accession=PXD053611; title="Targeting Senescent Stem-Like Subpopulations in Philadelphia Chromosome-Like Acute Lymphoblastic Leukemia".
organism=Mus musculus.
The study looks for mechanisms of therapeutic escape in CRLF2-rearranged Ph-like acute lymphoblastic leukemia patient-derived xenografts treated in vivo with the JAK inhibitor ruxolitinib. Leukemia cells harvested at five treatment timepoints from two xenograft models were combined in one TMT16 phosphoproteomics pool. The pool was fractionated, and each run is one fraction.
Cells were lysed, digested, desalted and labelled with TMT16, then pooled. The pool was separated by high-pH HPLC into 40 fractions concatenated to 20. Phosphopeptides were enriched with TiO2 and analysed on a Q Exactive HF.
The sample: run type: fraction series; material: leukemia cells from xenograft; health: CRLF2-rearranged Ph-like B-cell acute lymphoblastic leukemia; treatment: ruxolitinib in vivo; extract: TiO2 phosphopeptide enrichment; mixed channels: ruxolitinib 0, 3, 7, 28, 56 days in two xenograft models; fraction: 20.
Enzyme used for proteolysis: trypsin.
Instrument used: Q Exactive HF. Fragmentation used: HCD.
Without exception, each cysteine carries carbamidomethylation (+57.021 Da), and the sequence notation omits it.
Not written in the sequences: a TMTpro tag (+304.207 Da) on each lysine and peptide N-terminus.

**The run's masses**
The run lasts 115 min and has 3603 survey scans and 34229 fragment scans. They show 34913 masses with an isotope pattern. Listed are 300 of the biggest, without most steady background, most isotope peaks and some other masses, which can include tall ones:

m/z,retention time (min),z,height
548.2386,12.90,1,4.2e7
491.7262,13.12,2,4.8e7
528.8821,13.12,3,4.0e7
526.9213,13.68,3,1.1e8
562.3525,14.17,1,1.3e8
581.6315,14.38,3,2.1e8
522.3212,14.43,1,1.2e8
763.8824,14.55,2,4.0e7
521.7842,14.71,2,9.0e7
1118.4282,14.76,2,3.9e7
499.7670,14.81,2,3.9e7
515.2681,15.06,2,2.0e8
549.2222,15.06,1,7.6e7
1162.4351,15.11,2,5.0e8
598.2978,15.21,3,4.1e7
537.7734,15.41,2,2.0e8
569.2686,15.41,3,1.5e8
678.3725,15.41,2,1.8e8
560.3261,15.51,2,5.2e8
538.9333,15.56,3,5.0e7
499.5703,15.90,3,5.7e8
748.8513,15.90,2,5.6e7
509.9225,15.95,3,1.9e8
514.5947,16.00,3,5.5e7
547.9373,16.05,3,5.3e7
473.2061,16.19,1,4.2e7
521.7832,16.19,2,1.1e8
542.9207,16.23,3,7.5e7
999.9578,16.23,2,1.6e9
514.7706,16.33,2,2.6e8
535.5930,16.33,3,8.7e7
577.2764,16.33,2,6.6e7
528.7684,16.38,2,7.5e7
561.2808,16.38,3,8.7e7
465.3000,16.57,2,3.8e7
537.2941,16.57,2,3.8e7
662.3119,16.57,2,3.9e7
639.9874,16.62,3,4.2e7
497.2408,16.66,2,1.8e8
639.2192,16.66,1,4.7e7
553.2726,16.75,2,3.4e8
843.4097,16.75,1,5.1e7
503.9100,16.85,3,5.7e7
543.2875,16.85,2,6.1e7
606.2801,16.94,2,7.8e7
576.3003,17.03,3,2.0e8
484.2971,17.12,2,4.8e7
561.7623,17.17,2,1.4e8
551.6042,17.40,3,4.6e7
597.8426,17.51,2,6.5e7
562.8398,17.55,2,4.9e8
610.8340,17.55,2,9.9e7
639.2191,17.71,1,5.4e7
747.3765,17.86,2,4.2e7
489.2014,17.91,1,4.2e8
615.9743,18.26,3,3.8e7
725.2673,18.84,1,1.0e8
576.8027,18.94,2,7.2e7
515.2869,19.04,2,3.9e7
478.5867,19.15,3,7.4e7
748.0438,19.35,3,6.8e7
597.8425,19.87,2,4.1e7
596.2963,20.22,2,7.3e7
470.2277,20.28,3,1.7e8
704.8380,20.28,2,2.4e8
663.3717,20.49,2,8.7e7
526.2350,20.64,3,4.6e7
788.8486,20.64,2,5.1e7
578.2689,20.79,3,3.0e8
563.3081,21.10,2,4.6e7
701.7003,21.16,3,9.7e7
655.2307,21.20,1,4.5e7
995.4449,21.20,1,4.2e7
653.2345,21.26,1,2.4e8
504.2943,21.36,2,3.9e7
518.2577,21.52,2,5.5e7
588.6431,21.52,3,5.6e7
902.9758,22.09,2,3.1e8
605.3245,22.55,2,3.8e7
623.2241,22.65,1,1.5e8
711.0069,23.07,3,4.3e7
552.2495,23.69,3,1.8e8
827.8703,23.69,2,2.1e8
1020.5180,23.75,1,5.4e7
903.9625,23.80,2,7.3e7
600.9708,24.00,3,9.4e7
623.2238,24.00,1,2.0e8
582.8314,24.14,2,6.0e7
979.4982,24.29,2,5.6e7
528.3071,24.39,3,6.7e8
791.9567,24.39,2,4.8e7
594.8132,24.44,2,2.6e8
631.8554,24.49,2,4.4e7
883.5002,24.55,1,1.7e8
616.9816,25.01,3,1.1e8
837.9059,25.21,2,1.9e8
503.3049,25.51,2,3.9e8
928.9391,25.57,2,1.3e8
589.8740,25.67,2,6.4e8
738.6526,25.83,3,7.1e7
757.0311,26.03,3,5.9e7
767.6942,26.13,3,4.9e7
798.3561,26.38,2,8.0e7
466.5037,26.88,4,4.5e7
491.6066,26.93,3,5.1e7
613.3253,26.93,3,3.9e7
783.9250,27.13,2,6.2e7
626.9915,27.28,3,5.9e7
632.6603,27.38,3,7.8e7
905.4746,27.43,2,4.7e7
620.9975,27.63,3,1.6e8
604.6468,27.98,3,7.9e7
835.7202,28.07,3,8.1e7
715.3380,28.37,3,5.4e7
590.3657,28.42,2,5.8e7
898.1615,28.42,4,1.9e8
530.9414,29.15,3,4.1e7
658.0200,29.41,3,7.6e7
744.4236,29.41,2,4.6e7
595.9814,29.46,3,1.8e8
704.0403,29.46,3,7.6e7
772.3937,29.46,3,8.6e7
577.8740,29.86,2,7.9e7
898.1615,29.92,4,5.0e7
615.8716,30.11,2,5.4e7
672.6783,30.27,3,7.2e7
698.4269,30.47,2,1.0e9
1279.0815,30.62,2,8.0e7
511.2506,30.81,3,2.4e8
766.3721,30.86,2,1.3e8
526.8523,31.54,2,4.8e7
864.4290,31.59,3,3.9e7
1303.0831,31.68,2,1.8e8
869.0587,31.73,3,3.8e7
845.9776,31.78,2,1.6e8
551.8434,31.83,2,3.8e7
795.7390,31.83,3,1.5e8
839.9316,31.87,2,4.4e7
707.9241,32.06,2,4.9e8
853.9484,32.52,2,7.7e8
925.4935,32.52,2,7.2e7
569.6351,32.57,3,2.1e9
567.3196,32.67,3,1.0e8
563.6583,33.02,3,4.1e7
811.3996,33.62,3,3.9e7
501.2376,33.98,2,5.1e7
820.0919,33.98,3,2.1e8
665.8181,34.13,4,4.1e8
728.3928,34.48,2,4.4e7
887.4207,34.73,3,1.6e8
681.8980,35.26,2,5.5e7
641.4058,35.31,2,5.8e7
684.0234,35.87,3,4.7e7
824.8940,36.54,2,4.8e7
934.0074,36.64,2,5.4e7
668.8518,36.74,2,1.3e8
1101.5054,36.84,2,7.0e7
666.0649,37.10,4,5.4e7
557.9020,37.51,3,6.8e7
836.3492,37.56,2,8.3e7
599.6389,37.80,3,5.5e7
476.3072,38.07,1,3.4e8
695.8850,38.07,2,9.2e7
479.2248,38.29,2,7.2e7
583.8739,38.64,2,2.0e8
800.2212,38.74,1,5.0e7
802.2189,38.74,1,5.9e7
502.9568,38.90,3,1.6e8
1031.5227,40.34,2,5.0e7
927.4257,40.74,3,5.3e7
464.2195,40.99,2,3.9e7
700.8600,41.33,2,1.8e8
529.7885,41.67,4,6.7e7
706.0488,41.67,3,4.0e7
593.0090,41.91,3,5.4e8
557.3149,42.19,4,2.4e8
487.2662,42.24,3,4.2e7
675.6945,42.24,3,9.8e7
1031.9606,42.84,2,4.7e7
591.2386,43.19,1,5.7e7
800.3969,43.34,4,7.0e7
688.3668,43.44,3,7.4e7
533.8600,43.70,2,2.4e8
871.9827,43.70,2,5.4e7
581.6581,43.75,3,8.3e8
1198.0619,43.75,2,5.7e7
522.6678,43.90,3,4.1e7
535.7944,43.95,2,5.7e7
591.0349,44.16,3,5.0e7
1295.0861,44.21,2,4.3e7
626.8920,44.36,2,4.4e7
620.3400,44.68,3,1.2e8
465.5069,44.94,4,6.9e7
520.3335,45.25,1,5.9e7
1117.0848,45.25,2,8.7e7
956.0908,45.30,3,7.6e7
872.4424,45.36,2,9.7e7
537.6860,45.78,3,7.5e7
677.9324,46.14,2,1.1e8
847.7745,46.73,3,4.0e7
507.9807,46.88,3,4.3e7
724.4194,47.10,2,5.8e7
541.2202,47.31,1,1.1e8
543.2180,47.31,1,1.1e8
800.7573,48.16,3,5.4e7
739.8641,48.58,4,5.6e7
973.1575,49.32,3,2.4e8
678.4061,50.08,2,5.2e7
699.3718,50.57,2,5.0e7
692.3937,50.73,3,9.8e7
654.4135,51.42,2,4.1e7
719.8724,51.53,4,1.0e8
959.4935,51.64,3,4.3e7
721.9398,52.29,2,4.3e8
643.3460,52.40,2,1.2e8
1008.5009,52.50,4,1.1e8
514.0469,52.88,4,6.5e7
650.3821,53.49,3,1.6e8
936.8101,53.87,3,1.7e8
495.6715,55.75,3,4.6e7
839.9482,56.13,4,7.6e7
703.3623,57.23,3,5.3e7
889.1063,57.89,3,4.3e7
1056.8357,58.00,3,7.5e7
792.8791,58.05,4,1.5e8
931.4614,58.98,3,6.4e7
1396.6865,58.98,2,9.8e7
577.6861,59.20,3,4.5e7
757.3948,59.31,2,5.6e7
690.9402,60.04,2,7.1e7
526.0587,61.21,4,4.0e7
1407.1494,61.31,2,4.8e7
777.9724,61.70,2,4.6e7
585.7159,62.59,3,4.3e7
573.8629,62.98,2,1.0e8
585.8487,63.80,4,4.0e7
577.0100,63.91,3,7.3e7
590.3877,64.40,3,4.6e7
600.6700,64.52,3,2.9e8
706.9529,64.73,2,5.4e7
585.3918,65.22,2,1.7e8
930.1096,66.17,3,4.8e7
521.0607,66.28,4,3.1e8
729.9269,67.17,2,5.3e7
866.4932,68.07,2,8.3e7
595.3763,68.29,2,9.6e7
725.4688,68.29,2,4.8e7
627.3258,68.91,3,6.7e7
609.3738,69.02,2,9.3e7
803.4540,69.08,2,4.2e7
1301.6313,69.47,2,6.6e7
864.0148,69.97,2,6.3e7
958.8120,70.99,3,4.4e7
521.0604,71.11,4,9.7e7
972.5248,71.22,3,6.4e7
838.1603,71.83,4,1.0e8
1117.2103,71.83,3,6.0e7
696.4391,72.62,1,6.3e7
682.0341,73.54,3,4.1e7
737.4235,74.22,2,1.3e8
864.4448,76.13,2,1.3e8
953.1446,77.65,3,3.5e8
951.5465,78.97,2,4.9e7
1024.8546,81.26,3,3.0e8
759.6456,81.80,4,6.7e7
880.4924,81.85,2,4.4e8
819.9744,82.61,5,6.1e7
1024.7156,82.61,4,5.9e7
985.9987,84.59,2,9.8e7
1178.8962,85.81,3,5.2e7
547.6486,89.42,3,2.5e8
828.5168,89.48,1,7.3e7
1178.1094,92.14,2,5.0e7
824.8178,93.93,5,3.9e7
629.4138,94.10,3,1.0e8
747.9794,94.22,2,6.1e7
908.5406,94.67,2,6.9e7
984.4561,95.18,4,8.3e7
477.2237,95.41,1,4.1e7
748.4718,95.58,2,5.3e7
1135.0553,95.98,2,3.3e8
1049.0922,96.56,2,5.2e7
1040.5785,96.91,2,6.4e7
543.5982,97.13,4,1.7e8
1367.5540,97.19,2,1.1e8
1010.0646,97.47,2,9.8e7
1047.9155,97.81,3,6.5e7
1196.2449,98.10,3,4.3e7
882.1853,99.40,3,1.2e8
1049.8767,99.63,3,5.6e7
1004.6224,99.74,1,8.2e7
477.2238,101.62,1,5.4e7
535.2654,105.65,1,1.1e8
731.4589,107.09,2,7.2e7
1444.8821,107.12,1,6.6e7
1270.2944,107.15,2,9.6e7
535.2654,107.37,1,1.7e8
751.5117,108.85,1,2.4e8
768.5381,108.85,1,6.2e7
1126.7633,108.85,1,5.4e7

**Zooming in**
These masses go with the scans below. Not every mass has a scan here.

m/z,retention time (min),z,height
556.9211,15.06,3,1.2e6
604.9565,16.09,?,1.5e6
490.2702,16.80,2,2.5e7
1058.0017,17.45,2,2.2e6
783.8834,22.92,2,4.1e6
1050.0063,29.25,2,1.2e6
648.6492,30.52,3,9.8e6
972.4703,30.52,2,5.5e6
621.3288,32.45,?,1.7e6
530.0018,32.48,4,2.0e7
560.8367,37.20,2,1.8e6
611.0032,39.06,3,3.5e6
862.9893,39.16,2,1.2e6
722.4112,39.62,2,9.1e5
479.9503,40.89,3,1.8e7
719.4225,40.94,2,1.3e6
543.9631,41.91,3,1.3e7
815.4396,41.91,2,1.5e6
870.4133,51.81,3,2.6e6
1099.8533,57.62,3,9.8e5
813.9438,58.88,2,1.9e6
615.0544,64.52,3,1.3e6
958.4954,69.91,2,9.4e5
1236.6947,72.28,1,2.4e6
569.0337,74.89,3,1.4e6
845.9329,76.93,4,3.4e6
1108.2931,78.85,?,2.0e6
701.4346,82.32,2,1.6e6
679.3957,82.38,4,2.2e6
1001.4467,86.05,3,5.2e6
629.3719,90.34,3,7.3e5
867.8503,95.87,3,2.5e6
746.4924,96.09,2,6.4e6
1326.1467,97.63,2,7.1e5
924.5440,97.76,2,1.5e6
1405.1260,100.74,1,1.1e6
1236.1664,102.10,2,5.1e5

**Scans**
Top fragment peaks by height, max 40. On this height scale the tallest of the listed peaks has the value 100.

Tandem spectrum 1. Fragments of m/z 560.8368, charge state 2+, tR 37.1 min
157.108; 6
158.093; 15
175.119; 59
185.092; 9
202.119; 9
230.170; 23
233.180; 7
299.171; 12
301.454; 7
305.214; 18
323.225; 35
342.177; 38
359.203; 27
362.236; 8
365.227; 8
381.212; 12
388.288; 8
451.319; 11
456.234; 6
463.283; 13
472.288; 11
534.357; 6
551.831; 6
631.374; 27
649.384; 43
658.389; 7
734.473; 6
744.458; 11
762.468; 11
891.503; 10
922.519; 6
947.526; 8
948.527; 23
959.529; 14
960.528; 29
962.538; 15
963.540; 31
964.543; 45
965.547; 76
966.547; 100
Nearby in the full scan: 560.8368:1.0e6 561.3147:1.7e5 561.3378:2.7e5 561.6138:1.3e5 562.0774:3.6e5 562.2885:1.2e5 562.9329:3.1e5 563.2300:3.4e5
Top hit: GTVSLPSR [99%]
Annotation: 175.119 (y(1)) | 359.203 (y(3)) | 472.288 (y(4)) | 658.389 (y(6)) | 362.236 (b(1)) | 463.283 (b(2)) | 649.384 (b(4)) | 762.468 (b(5)) | 157.108 (y(1)-H2O) | 158.093 (y(1)-NH3) | 342.177 (y(3)-NH3) | 631.374 (b(4)-H2O) | 744.458 (b(5)-H2O) | 534.357 (a(3)) | 734.473 (a(5)) | 551.831 (parent-H2O^2+) | 305.214 (whole tag)

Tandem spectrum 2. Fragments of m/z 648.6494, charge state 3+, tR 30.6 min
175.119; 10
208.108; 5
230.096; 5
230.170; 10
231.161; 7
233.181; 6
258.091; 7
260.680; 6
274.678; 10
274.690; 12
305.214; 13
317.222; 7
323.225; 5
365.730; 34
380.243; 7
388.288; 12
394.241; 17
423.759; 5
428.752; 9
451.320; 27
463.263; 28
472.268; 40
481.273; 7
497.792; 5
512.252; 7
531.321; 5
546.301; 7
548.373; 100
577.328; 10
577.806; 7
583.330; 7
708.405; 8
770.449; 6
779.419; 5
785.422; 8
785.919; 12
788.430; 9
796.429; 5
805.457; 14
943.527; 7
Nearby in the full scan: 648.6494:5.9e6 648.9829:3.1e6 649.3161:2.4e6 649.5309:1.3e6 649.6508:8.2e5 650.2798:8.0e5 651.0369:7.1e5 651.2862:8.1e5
Top hit: RSLS[Phospho]GSS[Phospho]PCPK [75%]; RSLS[Phospho]GS[Phospho]SPCPK [20%]
Annotation for the first candidate: 451.320 (y(1)) | 548.373 (y(2)) | 274.690 (y(2)^2+) | 708.405 (y(3)) | 805.457 (y(4)) | 231.161 (b(1)^2+) | 274.678 (b(2)^2+) | 788.430 (y(4)-NH3) | 531.321 (b(2)-NH3) | 365.730 (b(4)-H3PO4^2+) | 394.241 (b(5)-H3PO4^2+) | 230.096 (internal PC-CO) | 258.091 (internal PC) | 305.214 (whole tag)

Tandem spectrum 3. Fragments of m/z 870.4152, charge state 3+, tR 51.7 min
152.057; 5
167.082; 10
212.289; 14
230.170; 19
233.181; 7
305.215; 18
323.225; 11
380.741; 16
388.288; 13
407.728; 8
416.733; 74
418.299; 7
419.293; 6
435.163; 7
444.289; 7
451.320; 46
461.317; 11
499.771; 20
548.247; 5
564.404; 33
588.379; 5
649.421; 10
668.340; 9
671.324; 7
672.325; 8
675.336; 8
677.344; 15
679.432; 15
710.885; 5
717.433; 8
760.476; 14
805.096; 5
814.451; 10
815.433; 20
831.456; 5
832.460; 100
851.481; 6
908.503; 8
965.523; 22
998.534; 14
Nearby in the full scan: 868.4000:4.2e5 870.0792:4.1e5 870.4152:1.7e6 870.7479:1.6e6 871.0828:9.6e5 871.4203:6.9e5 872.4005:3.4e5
Top hit: RQQDPS[Phospho]PGS[Phospho]NLGGGDDLK [99%]
Annotation: 451.320 (y(1)) | 564.404 (y(2)) | 679.432 (y(3)) | 851.481 (y(5)) | 908.503 (y(6)) | 965.523 (y(7)) | 461.317 (b(1)) | 717.433 (b(3)) | 832.460 (b(4)) | 416.733 (b(4)^2+) | 671.324 (y(10)-H2O^2+) | 814.451 (b(4)-H2O) | 815.433 (b(4)-NH3) | 407.728 (b(4)-H2O^2+) | 998.534 (b(6)-H3PO4) | 499.771 (b(6)-H3PO4^2+) | 305.215 (whole tag)

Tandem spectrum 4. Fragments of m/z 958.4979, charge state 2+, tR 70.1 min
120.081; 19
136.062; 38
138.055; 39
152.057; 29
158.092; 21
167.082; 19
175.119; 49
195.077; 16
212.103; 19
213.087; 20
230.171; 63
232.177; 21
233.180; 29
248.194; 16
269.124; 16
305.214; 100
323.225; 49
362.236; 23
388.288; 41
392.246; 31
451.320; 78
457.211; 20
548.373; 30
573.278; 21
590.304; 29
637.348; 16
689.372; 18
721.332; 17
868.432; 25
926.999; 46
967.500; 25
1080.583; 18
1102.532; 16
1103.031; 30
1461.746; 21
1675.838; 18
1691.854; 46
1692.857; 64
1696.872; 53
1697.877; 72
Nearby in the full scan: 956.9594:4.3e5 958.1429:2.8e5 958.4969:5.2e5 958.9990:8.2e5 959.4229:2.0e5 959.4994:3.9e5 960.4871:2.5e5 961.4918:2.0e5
Top hit: SSGTSSGVLM[Oxidation]VGPNFR [99%]
Annotation: 175.119 (y(1)) | 590.304 (y(5)) | 689.372 (y(6)) | 392.246 (b(1)) | 637.348 (b(4)) | 868.432 (b(7)) | 967.500 (b(8)) | 1080.583 (b(9)) | 158.092 (y(1)-NH3) | 573.278 (y(5)-NH3) | 269.124 (internal GPN) | 120.081 (immonium F) | 305.214 (whole tag)

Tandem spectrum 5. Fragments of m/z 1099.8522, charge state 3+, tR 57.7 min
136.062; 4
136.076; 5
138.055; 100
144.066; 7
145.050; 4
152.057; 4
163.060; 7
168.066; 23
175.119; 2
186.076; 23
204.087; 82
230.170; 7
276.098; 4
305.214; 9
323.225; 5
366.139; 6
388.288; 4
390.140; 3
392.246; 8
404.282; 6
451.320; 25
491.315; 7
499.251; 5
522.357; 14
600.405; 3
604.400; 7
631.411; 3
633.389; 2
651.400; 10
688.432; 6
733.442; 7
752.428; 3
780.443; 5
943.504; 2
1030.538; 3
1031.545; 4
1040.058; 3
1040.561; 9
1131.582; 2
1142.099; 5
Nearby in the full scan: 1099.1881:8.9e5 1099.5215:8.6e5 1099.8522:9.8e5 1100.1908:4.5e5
Top hit: no reliable match

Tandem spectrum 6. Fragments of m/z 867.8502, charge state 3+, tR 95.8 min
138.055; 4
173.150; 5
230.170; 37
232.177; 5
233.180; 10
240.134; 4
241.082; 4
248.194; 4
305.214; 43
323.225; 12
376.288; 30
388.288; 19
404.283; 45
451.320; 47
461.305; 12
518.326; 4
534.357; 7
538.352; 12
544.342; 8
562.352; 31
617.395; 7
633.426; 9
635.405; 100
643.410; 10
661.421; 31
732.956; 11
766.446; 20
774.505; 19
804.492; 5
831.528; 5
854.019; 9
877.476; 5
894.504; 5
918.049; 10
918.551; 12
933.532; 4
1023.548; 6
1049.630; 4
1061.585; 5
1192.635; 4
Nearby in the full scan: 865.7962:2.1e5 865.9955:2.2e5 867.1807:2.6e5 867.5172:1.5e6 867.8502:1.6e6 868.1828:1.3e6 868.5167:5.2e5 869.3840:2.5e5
Top hit: VGTVIGSNKLEQMPSK picked at isotope +1 [99%]
Annotation: 451.320 (y(1)) | 538.352 (y(2)) | 635.405 (y(3)) | 766.446 (y(4)) | 894.504 (y(5)) | 1023.548 (y(6)) | 404.283 (b(1)) | 461.305 (b(2)) | 562.352 (b(3)) | 661.421 (b(4)) | 774.505 (b(5)) | 831.528 (b(6)) | 918.551 (b(7)) | 732.956 (b(9)^2+) | 854.019 (b(11)^2+) | 918.049 (b(12)^2+) | 617.395 (y(3)-H2O) | 877.476 (y(5)-NH3) | 544.342 (b(3)-H2O) | 643.410 (b(4)-H2O) | 376.288 (a(1)) | 534.357 (a(3)) | 633.426 (a(4)) | 305.214 (whole tag)

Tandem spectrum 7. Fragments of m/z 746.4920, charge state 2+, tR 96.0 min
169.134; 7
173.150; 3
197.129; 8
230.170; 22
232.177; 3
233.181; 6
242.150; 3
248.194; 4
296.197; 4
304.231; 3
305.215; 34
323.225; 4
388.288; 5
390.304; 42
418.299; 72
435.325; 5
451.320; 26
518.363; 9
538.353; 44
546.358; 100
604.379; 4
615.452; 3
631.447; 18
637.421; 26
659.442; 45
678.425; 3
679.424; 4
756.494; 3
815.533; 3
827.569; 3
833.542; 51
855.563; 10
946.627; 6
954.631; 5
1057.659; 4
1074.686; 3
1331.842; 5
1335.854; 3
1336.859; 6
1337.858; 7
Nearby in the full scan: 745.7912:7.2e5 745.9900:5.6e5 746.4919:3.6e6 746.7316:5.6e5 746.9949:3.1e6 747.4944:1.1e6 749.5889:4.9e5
Top hit: IQLPVVSK [99%]
Annotation: 451.320 (y(1)) | 538.353 (y(2)) | 637.421 (y(3)) | 833.542 (y(5)) | 946.627 (y(6)) | 1074.686 (y(7)) | 418.299 (b(1)) | 546.358 (b(2)) | 659.442 (b(3)) | 756.494 (b(4)) | 855.563 (b(5)) | 954.631 (b(6)) | 815.533 (y(5)-H2O) | 1057.659 (y(7)-NH3) | 390.304 (a(1)) | 518.363 (a(2)) | 631.447 (a(3)) | 827.569 (a(5)) | 169.134 (internal PV-CO) | 197.129 (internal PV) | 242.150 (internal QL) | 296.197 (internal PVV) | 305.215 (whole tag)

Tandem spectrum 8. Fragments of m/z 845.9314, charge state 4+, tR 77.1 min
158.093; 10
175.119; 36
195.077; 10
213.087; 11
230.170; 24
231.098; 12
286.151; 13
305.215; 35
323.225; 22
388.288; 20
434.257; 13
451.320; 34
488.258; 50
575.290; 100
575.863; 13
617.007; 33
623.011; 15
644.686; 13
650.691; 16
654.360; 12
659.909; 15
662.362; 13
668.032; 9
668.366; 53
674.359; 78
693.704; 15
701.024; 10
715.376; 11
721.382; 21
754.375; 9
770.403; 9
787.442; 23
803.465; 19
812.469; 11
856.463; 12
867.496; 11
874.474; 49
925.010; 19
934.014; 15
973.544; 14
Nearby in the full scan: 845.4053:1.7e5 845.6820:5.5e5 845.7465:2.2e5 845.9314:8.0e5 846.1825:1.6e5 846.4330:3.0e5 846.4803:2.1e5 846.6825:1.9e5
Top hit: KRQEVS[Phospho]GTEQDTETEVSLVSGQQR picked at isotope +1 [85%]; KRQEVSGT[Phospho]EQDTETEVSLVSGQQR picked at isotope +1 [10%]
Annotation for the first candidate: 175.119 (y(1)) | 488.258 (y(4)) | 575.290 (y(5)) | 674.359 (y(6)) | 787.442 (y(7)) | 874.474 (y(8)) | 973.544 (y(9)) | 575.863 (b(4)^2+) | 158.093 (y(1)-NH3) | 286.151 (y(2)-NH3) | 856.463 (y(8)-H2O) | 659.909 (b(6)-H3PO4^2+) | 803.465 (b(9)-H3PO4^2+) | 867.496 (b(10)-H3PO4^2+) | 925.010 (b(11)-H3PO4^2+) | 213.087 (internal TE-H2O) | 231.098 (internal TE) | 305.215 (whole tag)

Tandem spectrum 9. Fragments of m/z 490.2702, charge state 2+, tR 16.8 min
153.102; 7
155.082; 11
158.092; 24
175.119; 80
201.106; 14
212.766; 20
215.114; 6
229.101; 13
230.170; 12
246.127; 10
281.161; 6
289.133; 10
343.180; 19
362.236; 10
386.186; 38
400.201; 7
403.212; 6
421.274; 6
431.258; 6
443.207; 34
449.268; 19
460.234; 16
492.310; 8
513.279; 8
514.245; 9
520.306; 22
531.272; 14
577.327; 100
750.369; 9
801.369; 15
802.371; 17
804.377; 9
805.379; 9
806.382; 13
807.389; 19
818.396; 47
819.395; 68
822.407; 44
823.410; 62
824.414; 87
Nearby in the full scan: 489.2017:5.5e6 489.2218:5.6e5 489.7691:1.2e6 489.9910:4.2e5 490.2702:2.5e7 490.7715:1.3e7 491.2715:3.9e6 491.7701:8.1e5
Top hit: GSAGPMR [75%]
Annotation: 175.119 (y(1)) | 403.212 (y(3)) | 460.234 (y(4)) | 531.272 (y(5)) | 362.236 (b(1)) | 449.268 (b(2)) | 520.306 (b(3)) | 577.327 (b(4)) | 158.092 (y(1)-NH3) | 289.133 (y(2)-NH3) | 386.186 (y(3)-NH3) | 443.207 (y(4)-NH3) | 514.245 (y(5)-NH3) | 431.258 (b(2)-H2O) | 421.274 (a(2)) | 492.310 (a(3)) | 155.082 (internal GP) | 201.106 (internal PM-CO) | 229.101 (internal PM)

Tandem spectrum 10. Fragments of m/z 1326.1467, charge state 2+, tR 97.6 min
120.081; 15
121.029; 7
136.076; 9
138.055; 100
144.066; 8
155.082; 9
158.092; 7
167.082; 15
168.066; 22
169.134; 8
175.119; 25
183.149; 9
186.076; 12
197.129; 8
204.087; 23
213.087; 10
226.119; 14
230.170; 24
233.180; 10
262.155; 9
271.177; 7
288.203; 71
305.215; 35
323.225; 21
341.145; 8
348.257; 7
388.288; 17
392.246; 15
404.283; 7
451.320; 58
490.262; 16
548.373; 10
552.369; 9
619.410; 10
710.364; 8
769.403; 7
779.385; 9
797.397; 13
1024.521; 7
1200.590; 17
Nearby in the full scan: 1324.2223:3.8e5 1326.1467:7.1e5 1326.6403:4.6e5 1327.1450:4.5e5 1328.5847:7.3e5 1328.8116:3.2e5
Top hit: SSSGSSVQSPQDFLSFTDSDLR [90%]
Annotation: 175.119 (y(1)) | 288.203 (y(2)) | 490.262 (y(4)) | 1200.590 (y(10)) | 392.246 (b(1)) | 710.364 (b(5)) | 797.397 (b(6)) | 1024.521 (b(8)) | 158.092 (y(1)-NH3) | 271.177 (y(2)-NH3) | 779.385 (b(6)-H2O) | 769.403 (a(6)) | 341.145 (internal PQD) | 120.081 (immonium F) | 305.215 (whole tag)

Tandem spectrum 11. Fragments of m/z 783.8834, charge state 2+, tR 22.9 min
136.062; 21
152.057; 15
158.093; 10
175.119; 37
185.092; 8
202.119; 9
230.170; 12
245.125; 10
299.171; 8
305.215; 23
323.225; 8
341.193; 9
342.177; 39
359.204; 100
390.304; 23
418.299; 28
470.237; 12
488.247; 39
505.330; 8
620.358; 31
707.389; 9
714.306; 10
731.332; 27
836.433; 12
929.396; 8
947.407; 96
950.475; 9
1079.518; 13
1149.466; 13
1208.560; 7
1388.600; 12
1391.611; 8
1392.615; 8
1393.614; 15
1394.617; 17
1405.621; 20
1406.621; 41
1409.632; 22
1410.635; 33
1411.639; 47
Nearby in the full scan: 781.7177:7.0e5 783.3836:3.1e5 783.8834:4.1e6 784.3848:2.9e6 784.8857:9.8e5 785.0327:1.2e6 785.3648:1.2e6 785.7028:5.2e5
Top hit: LSDSENEEPSR [99%]
Annotation: 175.119 (y(1)) | 359.204 (y(3)) | 488.247 (y(4)) | 731.332 (y(6)) | 947.407 (y(8)) | 1149.466 (y(10)) | 418.299 (b(1)) | 505.330 (b(2)) | 620.358 (b(3)) | 707.389 (b(4)) | 836.433 (b(5)) | 950.475 (b(6)) | 1079.518 (b(7)) | 1208.560 (b(8)) | 158.093 (y(1)-NH3) | 245.125 (y(2)-NH3) | 341.193 (y(3)-H2O) | 342.177 (y(3)-NH3) | 470.237 (y(4)-H2O) | 714.306 (y(6)-NH3) | 929.396 (y(8)-H2O) | 390.304 (a(1)) | 185.092 (internal PS) | 305.215 (whole tag)

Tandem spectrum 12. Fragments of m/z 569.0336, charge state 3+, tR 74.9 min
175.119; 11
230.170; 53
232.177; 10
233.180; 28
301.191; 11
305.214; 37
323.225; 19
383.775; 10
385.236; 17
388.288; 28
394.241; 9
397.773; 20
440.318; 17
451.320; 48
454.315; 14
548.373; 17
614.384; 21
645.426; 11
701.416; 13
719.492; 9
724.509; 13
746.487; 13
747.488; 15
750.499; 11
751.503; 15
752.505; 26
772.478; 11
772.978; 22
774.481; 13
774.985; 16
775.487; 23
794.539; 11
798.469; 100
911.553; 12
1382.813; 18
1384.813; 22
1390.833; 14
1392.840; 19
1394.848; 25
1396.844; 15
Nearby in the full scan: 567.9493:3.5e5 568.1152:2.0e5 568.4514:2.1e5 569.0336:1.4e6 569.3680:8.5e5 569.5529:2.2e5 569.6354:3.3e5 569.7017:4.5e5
Top hit: GKLPSYK [98%]
Annotation: 451.320 (y(1)) | 614.384 (y(2)) | 701.416 (y(3)) | 798.469 (y(4)) | 911.553 (y(5)) | 794.539 (b(2)) | 397.773 (b(2)^2+) | 454.315 (b(3)^2+) | 305.214 (whole tag)

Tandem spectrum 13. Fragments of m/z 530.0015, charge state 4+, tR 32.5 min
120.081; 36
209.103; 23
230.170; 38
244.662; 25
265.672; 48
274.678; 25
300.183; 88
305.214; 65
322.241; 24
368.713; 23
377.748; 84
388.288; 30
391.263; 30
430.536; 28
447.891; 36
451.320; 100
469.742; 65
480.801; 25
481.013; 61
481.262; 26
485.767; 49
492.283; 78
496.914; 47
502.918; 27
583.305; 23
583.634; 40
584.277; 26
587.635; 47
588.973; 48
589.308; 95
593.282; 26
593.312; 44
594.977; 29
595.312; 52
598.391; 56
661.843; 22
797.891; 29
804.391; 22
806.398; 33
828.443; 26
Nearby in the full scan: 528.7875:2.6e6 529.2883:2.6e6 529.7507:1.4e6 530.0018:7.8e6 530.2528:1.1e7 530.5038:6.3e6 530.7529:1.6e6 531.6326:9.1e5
Top hit: S[Phospho]RS[Phospho]HSDNDRFK [85%]; S[Phospho]RSHS[Phospho]DNDRFK [10%]; SRS[Phospho]HS[Phospho]DNDRFK [5%]
Annotation for the first candidate: 451.320 (y(1)) | 598.391 (y(2)) | 377.748 (y(3)^2+) | 492.283 (y(5)^2+) | 593.312 (y(7)^2+) | 661.843 (y(8)^2+) | 265.672 (b(2)-H3PO4^2+) | 120.081 (immonium F) | 305.214 (whole tag)

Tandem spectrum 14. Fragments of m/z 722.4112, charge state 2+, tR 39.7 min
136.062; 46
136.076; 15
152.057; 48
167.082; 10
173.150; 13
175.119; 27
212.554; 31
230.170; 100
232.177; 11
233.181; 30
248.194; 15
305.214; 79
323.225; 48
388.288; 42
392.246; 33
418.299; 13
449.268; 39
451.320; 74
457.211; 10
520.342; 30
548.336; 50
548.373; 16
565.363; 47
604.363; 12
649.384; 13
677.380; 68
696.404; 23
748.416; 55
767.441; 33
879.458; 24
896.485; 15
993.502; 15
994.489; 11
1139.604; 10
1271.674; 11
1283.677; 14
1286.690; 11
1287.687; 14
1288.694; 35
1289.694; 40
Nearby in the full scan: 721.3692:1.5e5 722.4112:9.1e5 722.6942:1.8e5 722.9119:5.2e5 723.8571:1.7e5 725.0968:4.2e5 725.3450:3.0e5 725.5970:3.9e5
Top hit: SGVEAMNK [99%]
Annotation: 451.320 (y(1)) | 565.363 (y(2)) | 696.404 (y(3)) | 767.441 (y(4)) | 896.485 (y(5)) | 392.246 (b(1)) | 449.268 (b(2)) | 548.336 (b(3)) | 677.380 (b(4)) | 748.416 (b(5)) | 879.458 (b(6)) | 993.502 (b(7)) | 520.342 (a(3)) | 649.384 (a(4)) | 305.214 (whole tag)

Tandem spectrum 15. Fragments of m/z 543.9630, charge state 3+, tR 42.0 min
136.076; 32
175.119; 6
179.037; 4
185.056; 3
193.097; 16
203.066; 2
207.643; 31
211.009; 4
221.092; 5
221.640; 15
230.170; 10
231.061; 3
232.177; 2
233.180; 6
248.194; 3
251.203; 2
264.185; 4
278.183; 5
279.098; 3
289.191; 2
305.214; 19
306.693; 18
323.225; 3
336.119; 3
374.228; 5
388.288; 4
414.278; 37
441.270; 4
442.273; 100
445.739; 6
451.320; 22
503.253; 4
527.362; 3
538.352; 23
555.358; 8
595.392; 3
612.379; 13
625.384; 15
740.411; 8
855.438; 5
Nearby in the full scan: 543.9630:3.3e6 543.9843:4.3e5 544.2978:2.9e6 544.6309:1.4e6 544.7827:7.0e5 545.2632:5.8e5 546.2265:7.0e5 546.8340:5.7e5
Top hit: HIGYDDSSK [99%]
Annotation: 451.320 (y(1)) | 538.352 (y(2)) | 625.384 (y(3)) | 740.411 (y(4)) | 855.438 (y(5)) | 442.273 (b(1)) | 221.640 (b(1)^2+) | 555.358 (b(2)) | 278.183 (b(2)^2+) | 612.379 (b(3)) | 306.693 (b(3)^2+) | 445.739 (b(5)^2+) | 503.253 (b(6)^2+) | 414.278 (a(1)) | 527.362 (a(2)) | 185.056 (internal DS-H2O) | 193.097 (internal GY-CO) | 203.066 (internal DS) | 221.092 (internal GY) | 231.061 (internal DD) | 279.098 (internal YD) | 336.119 (internal GYD) | 136.076 (immonium Y) | 305.214 (whole tag)

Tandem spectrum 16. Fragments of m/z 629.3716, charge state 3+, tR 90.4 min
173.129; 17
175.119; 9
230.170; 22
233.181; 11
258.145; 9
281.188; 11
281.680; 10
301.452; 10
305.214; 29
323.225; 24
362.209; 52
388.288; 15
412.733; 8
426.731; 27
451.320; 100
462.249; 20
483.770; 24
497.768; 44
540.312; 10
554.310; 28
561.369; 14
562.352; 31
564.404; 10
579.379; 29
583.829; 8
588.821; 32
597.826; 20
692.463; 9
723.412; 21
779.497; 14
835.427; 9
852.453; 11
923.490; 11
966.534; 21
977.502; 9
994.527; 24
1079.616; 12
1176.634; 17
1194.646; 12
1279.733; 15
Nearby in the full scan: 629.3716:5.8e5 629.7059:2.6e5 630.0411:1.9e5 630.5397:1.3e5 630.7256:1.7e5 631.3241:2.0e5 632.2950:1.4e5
Top hit: RFDEAALSIQK [99%]
Annotation: 451.320 (y(1)) | 579.379 (y(2)) | 692.463 (y(3)) | 779.497 (y(4)) | 723.412 (b(3)) | 362.209 (b(3)^2+) | 852.453 (b(4)) | 426.731 (b(4)^2+) | 923.490 (b(5)) | 462.249 (b(5)^2+) | 994.527 (b(6)) | 497.768 (b(6)^2+) | 554.310 (b(7)^2+) | 1194.646 (b(8)) | 597.826 (b(8)^2+) | 561.369 (y(2)-H2O) | 562.352 (y(2)-NH3) | 281.680 (y(2)-NH3^2+) | 835.427 (b(4)-NH3) | 977.502 (b(6)-NH3) | 1176.634 (b(8)-H2O) | 588.821 (b(8)-H2O^2+) | 966.534 (a(6)) | 305.214 (whole tag)

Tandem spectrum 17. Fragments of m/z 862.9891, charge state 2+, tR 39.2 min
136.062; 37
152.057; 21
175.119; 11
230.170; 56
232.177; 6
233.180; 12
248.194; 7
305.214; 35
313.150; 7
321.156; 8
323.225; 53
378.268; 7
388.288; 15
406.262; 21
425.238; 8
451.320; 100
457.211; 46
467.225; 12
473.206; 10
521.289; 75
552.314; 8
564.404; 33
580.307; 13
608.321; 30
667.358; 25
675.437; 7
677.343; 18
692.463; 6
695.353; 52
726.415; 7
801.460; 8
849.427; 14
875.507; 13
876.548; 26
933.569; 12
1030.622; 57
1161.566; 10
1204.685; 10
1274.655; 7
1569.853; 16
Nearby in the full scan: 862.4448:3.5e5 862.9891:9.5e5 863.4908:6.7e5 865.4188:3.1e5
Top hit: TDSSPGPSQIK [99%]
Annotation: 451.320 (y(1)) | 564.404 (y(2)) | 692.463 (y(3)) | 876.548 (y(5)) | 933.569 (y(6)) | 1030.622 (y(7)) | 1204.685 (y(9)) | 406.262 (b(1)) | 521.289 (b(2)) | 608.321 (b(3)) | 695.353 (b(4)) | 849.427 (b(6)) | 1161.566 (b(9)) | 1274.655 (b(10)) | 675.437 (y(3)-NH3) | 677.343 (b(4)-H2O) | 378.268 (a(1)) | 667.358 (a(4)) | 313.150 (internal PSQ) | 467.225 (internal PGPSQ) | 580.307 (internal PGPSQI) | 305.214 (whole tag)

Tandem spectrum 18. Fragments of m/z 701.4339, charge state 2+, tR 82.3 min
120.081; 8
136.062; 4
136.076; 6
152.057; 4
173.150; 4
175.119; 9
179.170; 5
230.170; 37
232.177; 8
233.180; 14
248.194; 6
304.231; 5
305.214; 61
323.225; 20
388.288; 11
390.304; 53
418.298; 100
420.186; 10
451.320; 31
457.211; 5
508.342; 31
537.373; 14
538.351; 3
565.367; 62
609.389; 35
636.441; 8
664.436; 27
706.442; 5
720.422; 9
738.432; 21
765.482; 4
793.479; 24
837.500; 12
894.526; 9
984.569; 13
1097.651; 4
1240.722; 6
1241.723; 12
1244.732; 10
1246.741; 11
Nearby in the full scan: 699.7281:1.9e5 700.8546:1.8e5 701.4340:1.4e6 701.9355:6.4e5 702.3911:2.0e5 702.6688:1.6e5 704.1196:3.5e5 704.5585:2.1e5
Top hit: LFVETGK [99%]
Annotation: 451.320 (y(1)) | 508.342 (y(2)) | 609.389 (y(3)) | 738.432 (y(4)) | 837.500 (y(5)) | 984.569 (y(6)) | 418.298 (b(1)) | 565.367 (b(2)) | 664.436 (b(3)) | 793.479 (b(4)) | 894.526 (b(5)) | 720.422 (y(4)-H2O) | 390.304 (a(1)) | 537.373 (a(2)) | 636.441 (a(3)) | 765.482 (a(4)) | 120.081 (immonium F) | 305.214 (whole tag)

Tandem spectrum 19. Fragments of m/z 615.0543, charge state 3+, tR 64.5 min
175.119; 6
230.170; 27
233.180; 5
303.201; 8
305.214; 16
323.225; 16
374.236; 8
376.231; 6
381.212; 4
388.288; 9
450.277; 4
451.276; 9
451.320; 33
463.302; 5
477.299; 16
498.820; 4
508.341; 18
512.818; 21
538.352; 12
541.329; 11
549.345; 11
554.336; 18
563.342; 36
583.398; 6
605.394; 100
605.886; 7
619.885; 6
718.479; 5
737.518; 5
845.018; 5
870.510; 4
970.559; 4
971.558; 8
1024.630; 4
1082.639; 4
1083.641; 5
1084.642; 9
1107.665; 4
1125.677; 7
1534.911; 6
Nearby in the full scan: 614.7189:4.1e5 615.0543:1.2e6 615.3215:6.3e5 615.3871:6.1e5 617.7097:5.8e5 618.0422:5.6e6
Top hit: KSEATIPGK [99%]
Annotation: 451.320 (y(1)) | 508.341 (y(2)) | 605.394 (y(3)) | 303.201 (y(3)^2+) | 718.479 (y(4)) | 737.518 (b(1)) | 477.299 (b(3)^2+) | 1024.630 (b(4)) | 512.818 (b(4)^2+) | 1125.677 (b(5)) | 563.342 (b(5)^2+) | 619.885 (b(6)^2+) | 1107.665 (b(5)-H2O) | 554.336 (b(5)-H2O^2+) | 305.214 (whole tag)

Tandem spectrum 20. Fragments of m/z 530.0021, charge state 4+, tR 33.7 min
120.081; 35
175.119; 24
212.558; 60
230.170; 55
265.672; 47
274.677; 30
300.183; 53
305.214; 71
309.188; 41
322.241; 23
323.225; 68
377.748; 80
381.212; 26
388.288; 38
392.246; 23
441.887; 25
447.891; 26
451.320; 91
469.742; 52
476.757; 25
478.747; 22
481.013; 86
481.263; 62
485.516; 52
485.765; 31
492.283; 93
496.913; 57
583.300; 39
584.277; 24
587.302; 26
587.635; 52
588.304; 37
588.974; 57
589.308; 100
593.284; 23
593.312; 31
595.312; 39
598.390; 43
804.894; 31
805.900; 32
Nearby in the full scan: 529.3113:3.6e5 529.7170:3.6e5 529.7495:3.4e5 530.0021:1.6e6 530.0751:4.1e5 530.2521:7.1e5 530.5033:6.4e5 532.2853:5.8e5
Same precursor as scan 13. A modification may sit on another residue here, which would move the fragments between the two sites. Shared peaks include that scan's y(1), y(2), y(3)^2+ and y(5)^2+.
Top hit: SRS[Phospho]HS[Phospho]DNDRFK [90%]; S[Phospho]RS[Phospho]HSDNDRFK [5%]
Annotation for the first candidate: 451.320 (y(1)) | 598.390 (y(2)) | 377.748 (y(3)^2+) | 492.283 (y(5)^2+) | 392.246 (b(1)) | 274.677 (b(2)^2+) | 265.672 (b(2)-H2O^2+) | 309.188 (b(3)-H3PO4^2+) | 120.081 (immonium F) | 305.214 (whole tag)

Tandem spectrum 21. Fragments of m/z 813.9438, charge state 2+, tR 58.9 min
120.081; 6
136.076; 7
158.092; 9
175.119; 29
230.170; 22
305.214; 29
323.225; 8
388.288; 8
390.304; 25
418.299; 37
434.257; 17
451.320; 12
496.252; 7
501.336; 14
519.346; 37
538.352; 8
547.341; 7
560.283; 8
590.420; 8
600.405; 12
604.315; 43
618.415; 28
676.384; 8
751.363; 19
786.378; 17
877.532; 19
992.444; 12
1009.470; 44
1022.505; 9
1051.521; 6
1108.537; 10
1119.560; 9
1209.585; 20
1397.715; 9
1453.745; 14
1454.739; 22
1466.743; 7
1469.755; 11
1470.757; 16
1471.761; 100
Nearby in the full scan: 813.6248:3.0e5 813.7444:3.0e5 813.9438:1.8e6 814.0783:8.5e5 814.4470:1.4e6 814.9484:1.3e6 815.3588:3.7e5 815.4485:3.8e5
Top hit: LTVPSSQNSSFR [90%]
Annotation: 175.119 (y(1)) | 496.252 (y(4)) | 1009.470 (y(9)) | 1108.537 (y(10)) | 1209.585 (y(11)) | 418.299 (b(1)) | 519.346 (b(2)) | 618.415 (b(3)) | 158.092 (y(1)-NH3) | 992.444 (y(9)-NH3) | 501.336 (b(2)-H2O) | 600.405 (b(3)-H2O) | 390.304 (a(1)) | 590.420 (a(3)) | 120.081 (immonium F) | 305.214 (whole tag)

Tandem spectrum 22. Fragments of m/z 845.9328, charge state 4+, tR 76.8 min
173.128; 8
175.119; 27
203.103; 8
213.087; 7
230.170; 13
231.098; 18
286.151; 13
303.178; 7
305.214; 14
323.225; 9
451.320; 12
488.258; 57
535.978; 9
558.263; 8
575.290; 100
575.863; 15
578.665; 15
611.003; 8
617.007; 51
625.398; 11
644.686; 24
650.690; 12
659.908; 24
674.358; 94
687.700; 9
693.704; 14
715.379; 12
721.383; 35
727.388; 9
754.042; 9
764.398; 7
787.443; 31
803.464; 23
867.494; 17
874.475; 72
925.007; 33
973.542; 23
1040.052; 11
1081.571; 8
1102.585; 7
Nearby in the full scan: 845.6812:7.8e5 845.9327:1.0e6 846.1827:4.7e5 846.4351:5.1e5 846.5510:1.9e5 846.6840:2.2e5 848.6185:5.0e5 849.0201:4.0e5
Top hit: KRQEVS[Phospho]GTEQDTETEVSLVSGQQR picked at isotope +1 [90%]; KRQEVSGT[Phospho]EQDTETEVSLVSGQQR picked at isotope +1 [10%]
Annotation for the first candidate: 175.119 (y(1)) | 303.178 (y(2)) | 488.258 (y(4)) | 575.290 (y(5)) | 674.358 (y(6)) | 787.443 (y(7)) | 874.475 (y(8)) | 973.542 (y(9)) | 1102.585 (y(10)) | 575.863 (b(4)^2+) | 625.398 (b(5)^2+) | 286.151 (y(2)-NH3) | 558.263 (y(5)-NH3) | 659.908 (b(6)-H3PO4^2+) | 803.464 (b(9)-H3PO4^2+) | 867.494 (b(10)-H3PO4^2+) | 925.007 (b(11)-H3PO4^2+) | 1040.052 (b(13)-H3PO4^2+) | 203.103 (internal TE-CO) | 213.087 (internal TE-H2O) | 231.098 (internal TE) | 305.214 (whole tag)

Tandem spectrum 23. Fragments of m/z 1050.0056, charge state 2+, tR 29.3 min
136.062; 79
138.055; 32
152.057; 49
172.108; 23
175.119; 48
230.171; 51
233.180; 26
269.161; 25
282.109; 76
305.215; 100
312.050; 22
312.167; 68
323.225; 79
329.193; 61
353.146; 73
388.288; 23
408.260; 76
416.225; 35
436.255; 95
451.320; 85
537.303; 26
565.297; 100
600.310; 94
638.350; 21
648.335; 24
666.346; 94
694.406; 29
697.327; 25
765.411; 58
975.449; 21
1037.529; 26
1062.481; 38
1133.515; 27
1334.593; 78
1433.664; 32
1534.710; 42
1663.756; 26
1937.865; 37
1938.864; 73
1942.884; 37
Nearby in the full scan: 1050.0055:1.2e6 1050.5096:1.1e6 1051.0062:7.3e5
Top hit: METVSNASSSSNPSSPGR [99%]
Annotation: 175.119 (y(1)) | 329.193 (y(3)) | 416.225 (y(4)) | 600.310 (y(6)) | 975.449 (y(10)) | 1062.481 (y(11)) | 1133.515 (y(12)) | 1334.593 (y(14)) | 1433.664 (y(15)) | 1534.710 (y(16)) | 1663.756 (y(17)) | 436.255 (b(1)) | 565.297 (b(2)) | 666.346 (b(3)) | 765.411 (b(4)) | 1037.529 (b(7)) | 312.167 (y(3)-NH3) | 697.327 (y(7)-NH3) | 648.335 (b(3)-H2O) | 408.260 (a(1)) | 537.303 (a(2)) | 638.350 (a(3)) | 305.215 (whole tag)

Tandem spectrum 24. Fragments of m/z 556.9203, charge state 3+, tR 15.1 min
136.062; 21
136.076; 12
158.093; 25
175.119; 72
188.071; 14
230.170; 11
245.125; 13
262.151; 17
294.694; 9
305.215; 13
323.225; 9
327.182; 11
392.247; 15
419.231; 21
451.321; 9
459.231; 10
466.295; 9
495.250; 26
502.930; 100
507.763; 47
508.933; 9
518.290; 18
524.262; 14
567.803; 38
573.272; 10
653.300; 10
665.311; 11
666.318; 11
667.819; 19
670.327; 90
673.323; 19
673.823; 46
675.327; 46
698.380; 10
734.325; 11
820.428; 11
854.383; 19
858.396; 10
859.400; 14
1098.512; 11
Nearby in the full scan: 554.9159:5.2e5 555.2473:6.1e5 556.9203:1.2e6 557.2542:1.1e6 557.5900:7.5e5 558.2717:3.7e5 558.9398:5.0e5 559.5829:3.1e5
Top hit: SGS[Phospho]YRPNNM[Oxidation]SR [90%]
Annotation: 175.119 (y(1)) | 262.151 (y(2)) | 734.325 (y(6)) | 392.247 (b(1)) | 158.093 (y(1)-NH3) | 245.125 (y(2)-NH3) | 459.231 (y(4)-CH4SO) | 573.272 (y(5)-CH4SO) | 670.327 (y(6)-CH4SO) | 518.290 (b(3)-H3PO4) | 419.231 (b(5)-H3PO4^2+) | 524.262 (parent-H3PO4^3+) | 136.076 (immonium Y) | 305.215 (whole tag)

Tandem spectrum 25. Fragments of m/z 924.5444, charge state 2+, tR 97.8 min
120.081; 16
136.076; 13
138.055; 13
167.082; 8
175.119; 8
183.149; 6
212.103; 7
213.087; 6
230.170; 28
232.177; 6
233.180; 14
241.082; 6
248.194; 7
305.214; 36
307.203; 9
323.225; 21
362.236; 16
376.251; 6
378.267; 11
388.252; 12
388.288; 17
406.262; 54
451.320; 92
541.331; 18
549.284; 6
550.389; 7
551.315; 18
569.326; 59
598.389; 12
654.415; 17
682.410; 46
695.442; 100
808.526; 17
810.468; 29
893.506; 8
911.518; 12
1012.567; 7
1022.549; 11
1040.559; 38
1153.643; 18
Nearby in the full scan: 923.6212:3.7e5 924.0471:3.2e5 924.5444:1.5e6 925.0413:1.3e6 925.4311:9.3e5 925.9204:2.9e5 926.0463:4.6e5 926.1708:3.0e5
Top hit: TYIQTELPFK [99%]
Annotation: 451.320 (y(1)) | 598.389 (y(2)) | 695.442 (y(3)) | 808.526 (y(4)) | 406.262 (b(1)) | 569.326 (b(2)) | 682.410 (b(3)) | 810.468 (b(4)) | 911.518 (b(5)) | 1040.559 (b(6)) | 1153.643 (b(7)) | 551.315 (b(2)-H2O) | 893.506 (b(5)-H2O) | 1022.549 (b(6)-H2O) | 378.267 (a(1)) | 541.331 (a(2)) | 654.415 (a(3)) | 1012.567 (a(6)) | 120.081 (immonium F) | 136.076 (immonium Y) | 305.214 (whole tag)

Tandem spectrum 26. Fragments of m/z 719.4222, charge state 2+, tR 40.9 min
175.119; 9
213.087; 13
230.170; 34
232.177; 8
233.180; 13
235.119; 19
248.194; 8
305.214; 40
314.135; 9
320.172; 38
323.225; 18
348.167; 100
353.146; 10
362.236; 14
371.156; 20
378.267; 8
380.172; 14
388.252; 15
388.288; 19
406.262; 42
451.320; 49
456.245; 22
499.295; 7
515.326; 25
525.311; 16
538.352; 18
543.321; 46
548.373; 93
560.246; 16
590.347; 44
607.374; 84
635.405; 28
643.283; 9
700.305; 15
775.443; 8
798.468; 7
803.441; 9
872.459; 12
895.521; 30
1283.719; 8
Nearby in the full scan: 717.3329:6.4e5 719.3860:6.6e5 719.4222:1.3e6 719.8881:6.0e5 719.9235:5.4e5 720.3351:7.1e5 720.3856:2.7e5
Top hit: THPYSPK [99%]
Annotation: 451.320 (y(1)) | 548.373 (y(2)) | 635.405 (y(3)) | 798.468 (y(4)) | 895.521 (y(5)) | 406.262 (b(1)) | 543.321 (b(2)) | 803.441 (b(4)) | 525.311 (b(2)-H2O) | 872.459 (b(5)-H2O) | 378.267 (a(1)) | 515.326 (a(2)) | 775.443 (a(4)) | 305.214 (whole tag)

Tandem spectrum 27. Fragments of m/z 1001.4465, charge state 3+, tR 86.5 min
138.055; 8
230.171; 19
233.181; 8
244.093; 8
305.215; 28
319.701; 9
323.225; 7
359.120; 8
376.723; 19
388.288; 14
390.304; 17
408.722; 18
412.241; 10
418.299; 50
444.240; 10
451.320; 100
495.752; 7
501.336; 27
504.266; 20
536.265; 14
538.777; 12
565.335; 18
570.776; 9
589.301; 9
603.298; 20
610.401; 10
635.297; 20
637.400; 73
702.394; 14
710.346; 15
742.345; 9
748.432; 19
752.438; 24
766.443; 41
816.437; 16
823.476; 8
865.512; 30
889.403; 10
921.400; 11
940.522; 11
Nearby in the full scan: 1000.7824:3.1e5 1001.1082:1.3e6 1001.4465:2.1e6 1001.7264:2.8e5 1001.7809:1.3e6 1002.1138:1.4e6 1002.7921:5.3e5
Top hit: LM[Oxidation]HDAS[Phospho]DS[Phospho]EVDQDDVVEWK [90%]
Annotation: 451.320 (y(1)) | 637.400 (y(2)) | 766.443 (y(3)) | 865.512 (y(4)) | 418.299 (b(1)) | 565.335 (b(2)) | 702.394 (b(3)) | 748.432 (y(3)-H2O) | 501.336 (b(2)-CH4SO) | 390.304 (a(1)) | 244.093 (internal DQ) | 359.120 (internal DQD) | 305.215 (whole tag)

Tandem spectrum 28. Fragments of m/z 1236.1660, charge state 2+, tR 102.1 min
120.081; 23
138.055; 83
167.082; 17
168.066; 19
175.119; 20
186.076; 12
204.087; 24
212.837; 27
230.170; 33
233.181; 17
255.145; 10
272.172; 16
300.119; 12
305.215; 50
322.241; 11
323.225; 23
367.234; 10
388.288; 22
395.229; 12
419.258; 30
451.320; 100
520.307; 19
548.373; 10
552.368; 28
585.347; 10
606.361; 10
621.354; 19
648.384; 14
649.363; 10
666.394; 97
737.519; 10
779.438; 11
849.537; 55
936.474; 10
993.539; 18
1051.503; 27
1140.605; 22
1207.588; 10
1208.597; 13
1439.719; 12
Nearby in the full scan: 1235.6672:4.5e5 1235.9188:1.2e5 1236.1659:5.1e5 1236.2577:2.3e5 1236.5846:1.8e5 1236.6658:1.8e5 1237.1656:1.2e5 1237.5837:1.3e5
Top hit: NTTWEDVGLWDPSLTK picked at isotope +1 [99%]
Annotation: 451.320 (y(1)) | 552.368 (y(2)) | 849.537 (y(5)) | 419.258 (b(1)) | 520.307 (b(2)) | 621.354 (b(3)) | 936.474 (b(5)) | 1051.503 (b(6)) | 1207.588 (b(8)) | 300.119 (internal DPS) | 305.215 (whole tag) | 1208.597 (b(8) isotope)

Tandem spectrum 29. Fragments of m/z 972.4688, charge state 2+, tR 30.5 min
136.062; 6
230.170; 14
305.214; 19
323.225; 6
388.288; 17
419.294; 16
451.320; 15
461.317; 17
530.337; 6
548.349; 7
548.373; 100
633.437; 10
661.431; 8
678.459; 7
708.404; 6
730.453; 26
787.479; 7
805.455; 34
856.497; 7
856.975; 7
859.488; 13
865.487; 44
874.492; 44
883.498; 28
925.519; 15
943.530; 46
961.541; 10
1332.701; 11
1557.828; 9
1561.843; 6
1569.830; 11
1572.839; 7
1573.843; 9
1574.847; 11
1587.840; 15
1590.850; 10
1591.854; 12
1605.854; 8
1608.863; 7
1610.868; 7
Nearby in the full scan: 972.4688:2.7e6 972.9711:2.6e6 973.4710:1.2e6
Top hit: RSLS[Phospho]GSS[Phospho]PCPK [60%]; RSLSGS[Phospho]S[Phospho]PCPK [20%]; RSLS[Phospho]GS[Phospho]SPCPK [20%]
Annotation for the first candidate: 451.320 (y(1)) | 548.373 (y(2)) | 708.404 (y(3)) | 805.455 (y(4)) | 461.317 (b(1)) | 548.349 (b(2)) | 661.431 (b(3)) | 530.337 (b(2)-H2O) | 730.453 (b(4)-H3PO4) | 787.479 (b(5)-H3PO4) | 633.437 (a(3)) | 305.214 (whole tag)

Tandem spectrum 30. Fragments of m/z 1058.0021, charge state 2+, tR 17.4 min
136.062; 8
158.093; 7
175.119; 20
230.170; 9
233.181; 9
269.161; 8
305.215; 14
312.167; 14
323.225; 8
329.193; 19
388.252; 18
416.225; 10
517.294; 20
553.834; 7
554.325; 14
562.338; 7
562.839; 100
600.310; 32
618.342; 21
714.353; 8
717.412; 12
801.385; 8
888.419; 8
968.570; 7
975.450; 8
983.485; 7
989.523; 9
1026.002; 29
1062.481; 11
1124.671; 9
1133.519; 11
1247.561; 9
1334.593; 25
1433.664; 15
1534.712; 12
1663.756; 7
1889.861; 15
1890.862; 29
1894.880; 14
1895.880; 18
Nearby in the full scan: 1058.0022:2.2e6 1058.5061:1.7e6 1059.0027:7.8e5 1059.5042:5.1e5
Relative to scan 23, the neutral mass is about 15.99 Da heavier. Recurring here: that scan's y(6), y(10), y(11), y(12), y(14), y(15), y(16) and y(17).
Top hit: M[Oxidation]ETVSNASSSSNPSSPGR [99%]
Annotation: 175.119 (y(1)) | 329.193 (y(3)) | 416.225 (y(4)) | 600.310 (y(6)) | 714.353 (y(7)) | 801.385 (y(8)) | 888.419 (y(9)) | 975.450 (y(10)) | 1062.481 (y(11)) | 1133.519 (y(12)) | 1247.561 (y(13)) | 1334.593 (y(14)) | 1433.664 (y(15)) | 1534.712 (y(16)) | 1663.756 (y(17)) | 158.093 (y(1)-NH3) | 312.167 (y(3)-NH3) | 517.294 (b(2)-CH4SO) | 618.342 (b(3)-CH4SO) | 717.412 (b(4)-CH4SO) | 989.523 (b(7)-CH4SO) | 1026.002 (parent-CH4SO^2+) | 305.215 (whole tag)

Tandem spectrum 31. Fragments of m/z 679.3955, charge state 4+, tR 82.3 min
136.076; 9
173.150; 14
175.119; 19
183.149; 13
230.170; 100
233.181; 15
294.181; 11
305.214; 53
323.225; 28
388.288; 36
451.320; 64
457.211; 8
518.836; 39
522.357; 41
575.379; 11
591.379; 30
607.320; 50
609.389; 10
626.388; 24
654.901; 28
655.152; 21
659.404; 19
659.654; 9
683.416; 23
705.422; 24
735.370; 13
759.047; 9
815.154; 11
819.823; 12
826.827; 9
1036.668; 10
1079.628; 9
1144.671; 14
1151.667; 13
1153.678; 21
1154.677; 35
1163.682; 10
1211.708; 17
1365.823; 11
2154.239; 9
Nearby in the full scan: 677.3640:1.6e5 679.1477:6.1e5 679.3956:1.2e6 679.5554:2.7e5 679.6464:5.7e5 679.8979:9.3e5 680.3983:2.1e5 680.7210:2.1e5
Top hit: GKLEITDNKNS[Phospho]AK [99%]
Annotation: 451.320 (y(1)) | 522.357 (y(2)) | 1036.668 (b(4)) | 518.836 (b(4)^2+) | 575.379 (b(5)^2+) | 1365.823 (b(7)) | 683.416 (b(7)^2+) | 591.379 (y(3)-H3PO4) | 705.422 (y(4)-H3PO4) | 626.388 (y(6)-H3PO4^2+) | 654.901 (parent-H3PO4^4+) | 305.214 (whole tag) | 655.152 (parent-H3PO4^4+ isotope)

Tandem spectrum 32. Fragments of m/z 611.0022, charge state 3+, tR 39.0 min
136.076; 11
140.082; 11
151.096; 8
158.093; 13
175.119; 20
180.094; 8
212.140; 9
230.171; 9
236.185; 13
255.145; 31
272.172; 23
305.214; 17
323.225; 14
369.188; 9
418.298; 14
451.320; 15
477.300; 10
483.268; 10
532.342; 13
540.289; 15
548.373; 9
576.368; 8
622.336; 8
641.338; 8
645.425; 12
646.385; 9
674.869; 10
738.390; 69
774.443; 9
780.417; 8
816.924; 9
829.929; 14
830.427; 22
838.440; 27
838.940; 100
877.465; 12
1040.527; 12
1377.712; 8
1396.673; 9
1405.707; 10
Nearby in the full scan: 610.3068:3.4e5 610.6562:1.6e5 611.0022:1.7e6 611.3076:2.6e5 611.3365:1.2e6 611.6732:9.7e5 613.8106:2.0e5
Top hit: LNNQYRPTGPNPR [99%]
Annotation: 175.119 (y(1)) | 272.172 (y(2)) | 483.268 (y(4)) | 540.289 (y(5)) | 641.338 (y(6)) | 738.390 (y(7)) | 418.298 (b(1)) | 532.342 (b(2)) | 646.385 (b(3)) | 774.443 (b(4)) | 674.869 (b(9)^2+) | 780.417 (b(11)^2+) | 158.093 (y(1)-NH3) | 255.145 (y(2)-NH3) | 369.188 (y(3)-NH3) | 877.465 (y(8)-NH3) | 1040.527 (y(9)-NH3) | 1396.673 (y(12)-NH3) | 136.076 (immonium Y) | 305.214 (whole tag)

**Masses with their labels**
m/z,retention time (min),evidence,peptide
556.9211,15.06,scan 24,SGS[Phospho]YRPNNM[Oxidation]SR
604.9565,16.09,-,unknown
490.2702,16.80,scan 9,GSAGPMR (uncertain)
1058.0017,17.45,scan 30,M[Oxidation]ETVSNASSSSNPSSPGR
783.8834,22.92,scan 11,LSDSENEEPSR
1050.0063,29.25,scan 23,METVSNASSSSNPSSPGR
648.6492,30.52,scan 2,RSLS[Phospho]GSS[Phospho]PCPK (site uncertain)
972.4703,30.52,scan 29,RSLS[Phospho]GSS[Phospho]PCPK (site uncertain)
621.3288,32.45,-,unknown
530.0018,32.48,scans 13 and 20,SRS[Phospho]HS[Phospho]DNDRFK (site uncertain)
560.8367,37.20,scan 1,GTVSLPSR
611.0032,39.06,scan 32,LNNQYRPTGPNPR
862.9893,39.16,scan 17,TDSSPGPSQIK
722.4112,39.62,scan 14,SGVEAMNK
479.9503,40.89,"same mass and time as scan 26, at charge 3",THPYSPK
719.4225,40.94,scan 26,THPYSPK
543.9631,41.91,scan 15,HIGYDDSSK
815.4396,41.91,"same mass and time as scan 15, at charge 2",HIGYDDSSK
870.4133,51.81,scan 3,RQQDPS[Phospho]PGS[Phospho]NLGGGDDLK
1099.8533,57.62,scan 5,unknown
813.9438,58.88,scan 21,LTVPSSQNSSFR
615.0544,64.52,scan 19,KSEATIPGK
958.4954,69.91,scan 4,SSGTSSGVLM[Oxidation]VGPNFR
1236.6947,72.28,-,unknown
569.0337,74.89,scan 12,GKLPSYK
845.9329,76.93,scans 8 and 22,KRQEVS[Phospho]GTEQDTETEVSLVSGQQR picked at isotope +1 (site uncertain)
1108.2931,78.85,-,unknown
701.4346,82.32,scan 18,LFVETGK
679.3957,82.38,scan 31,GKLEITDNKNS[Phospho]AK
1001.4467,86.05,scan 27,LM[Oxidation]HDAS[Phospho]DS[Phospho]EVDQDDVVEWK
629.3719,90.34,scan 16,RFDEAALSIQK
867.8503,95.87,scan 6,VGTVIGSNKLEQMPSK picked at isotope +1
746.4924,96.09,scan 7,IQLPVVSK
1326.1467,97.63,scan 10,SSSGSSVQSPQDFLSFTDSDLR
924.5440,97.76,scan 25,TYIQTELPFK
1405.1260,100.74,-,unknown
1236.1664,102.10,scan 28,NTTWEDVGLWDPSLTK picked at isotope +1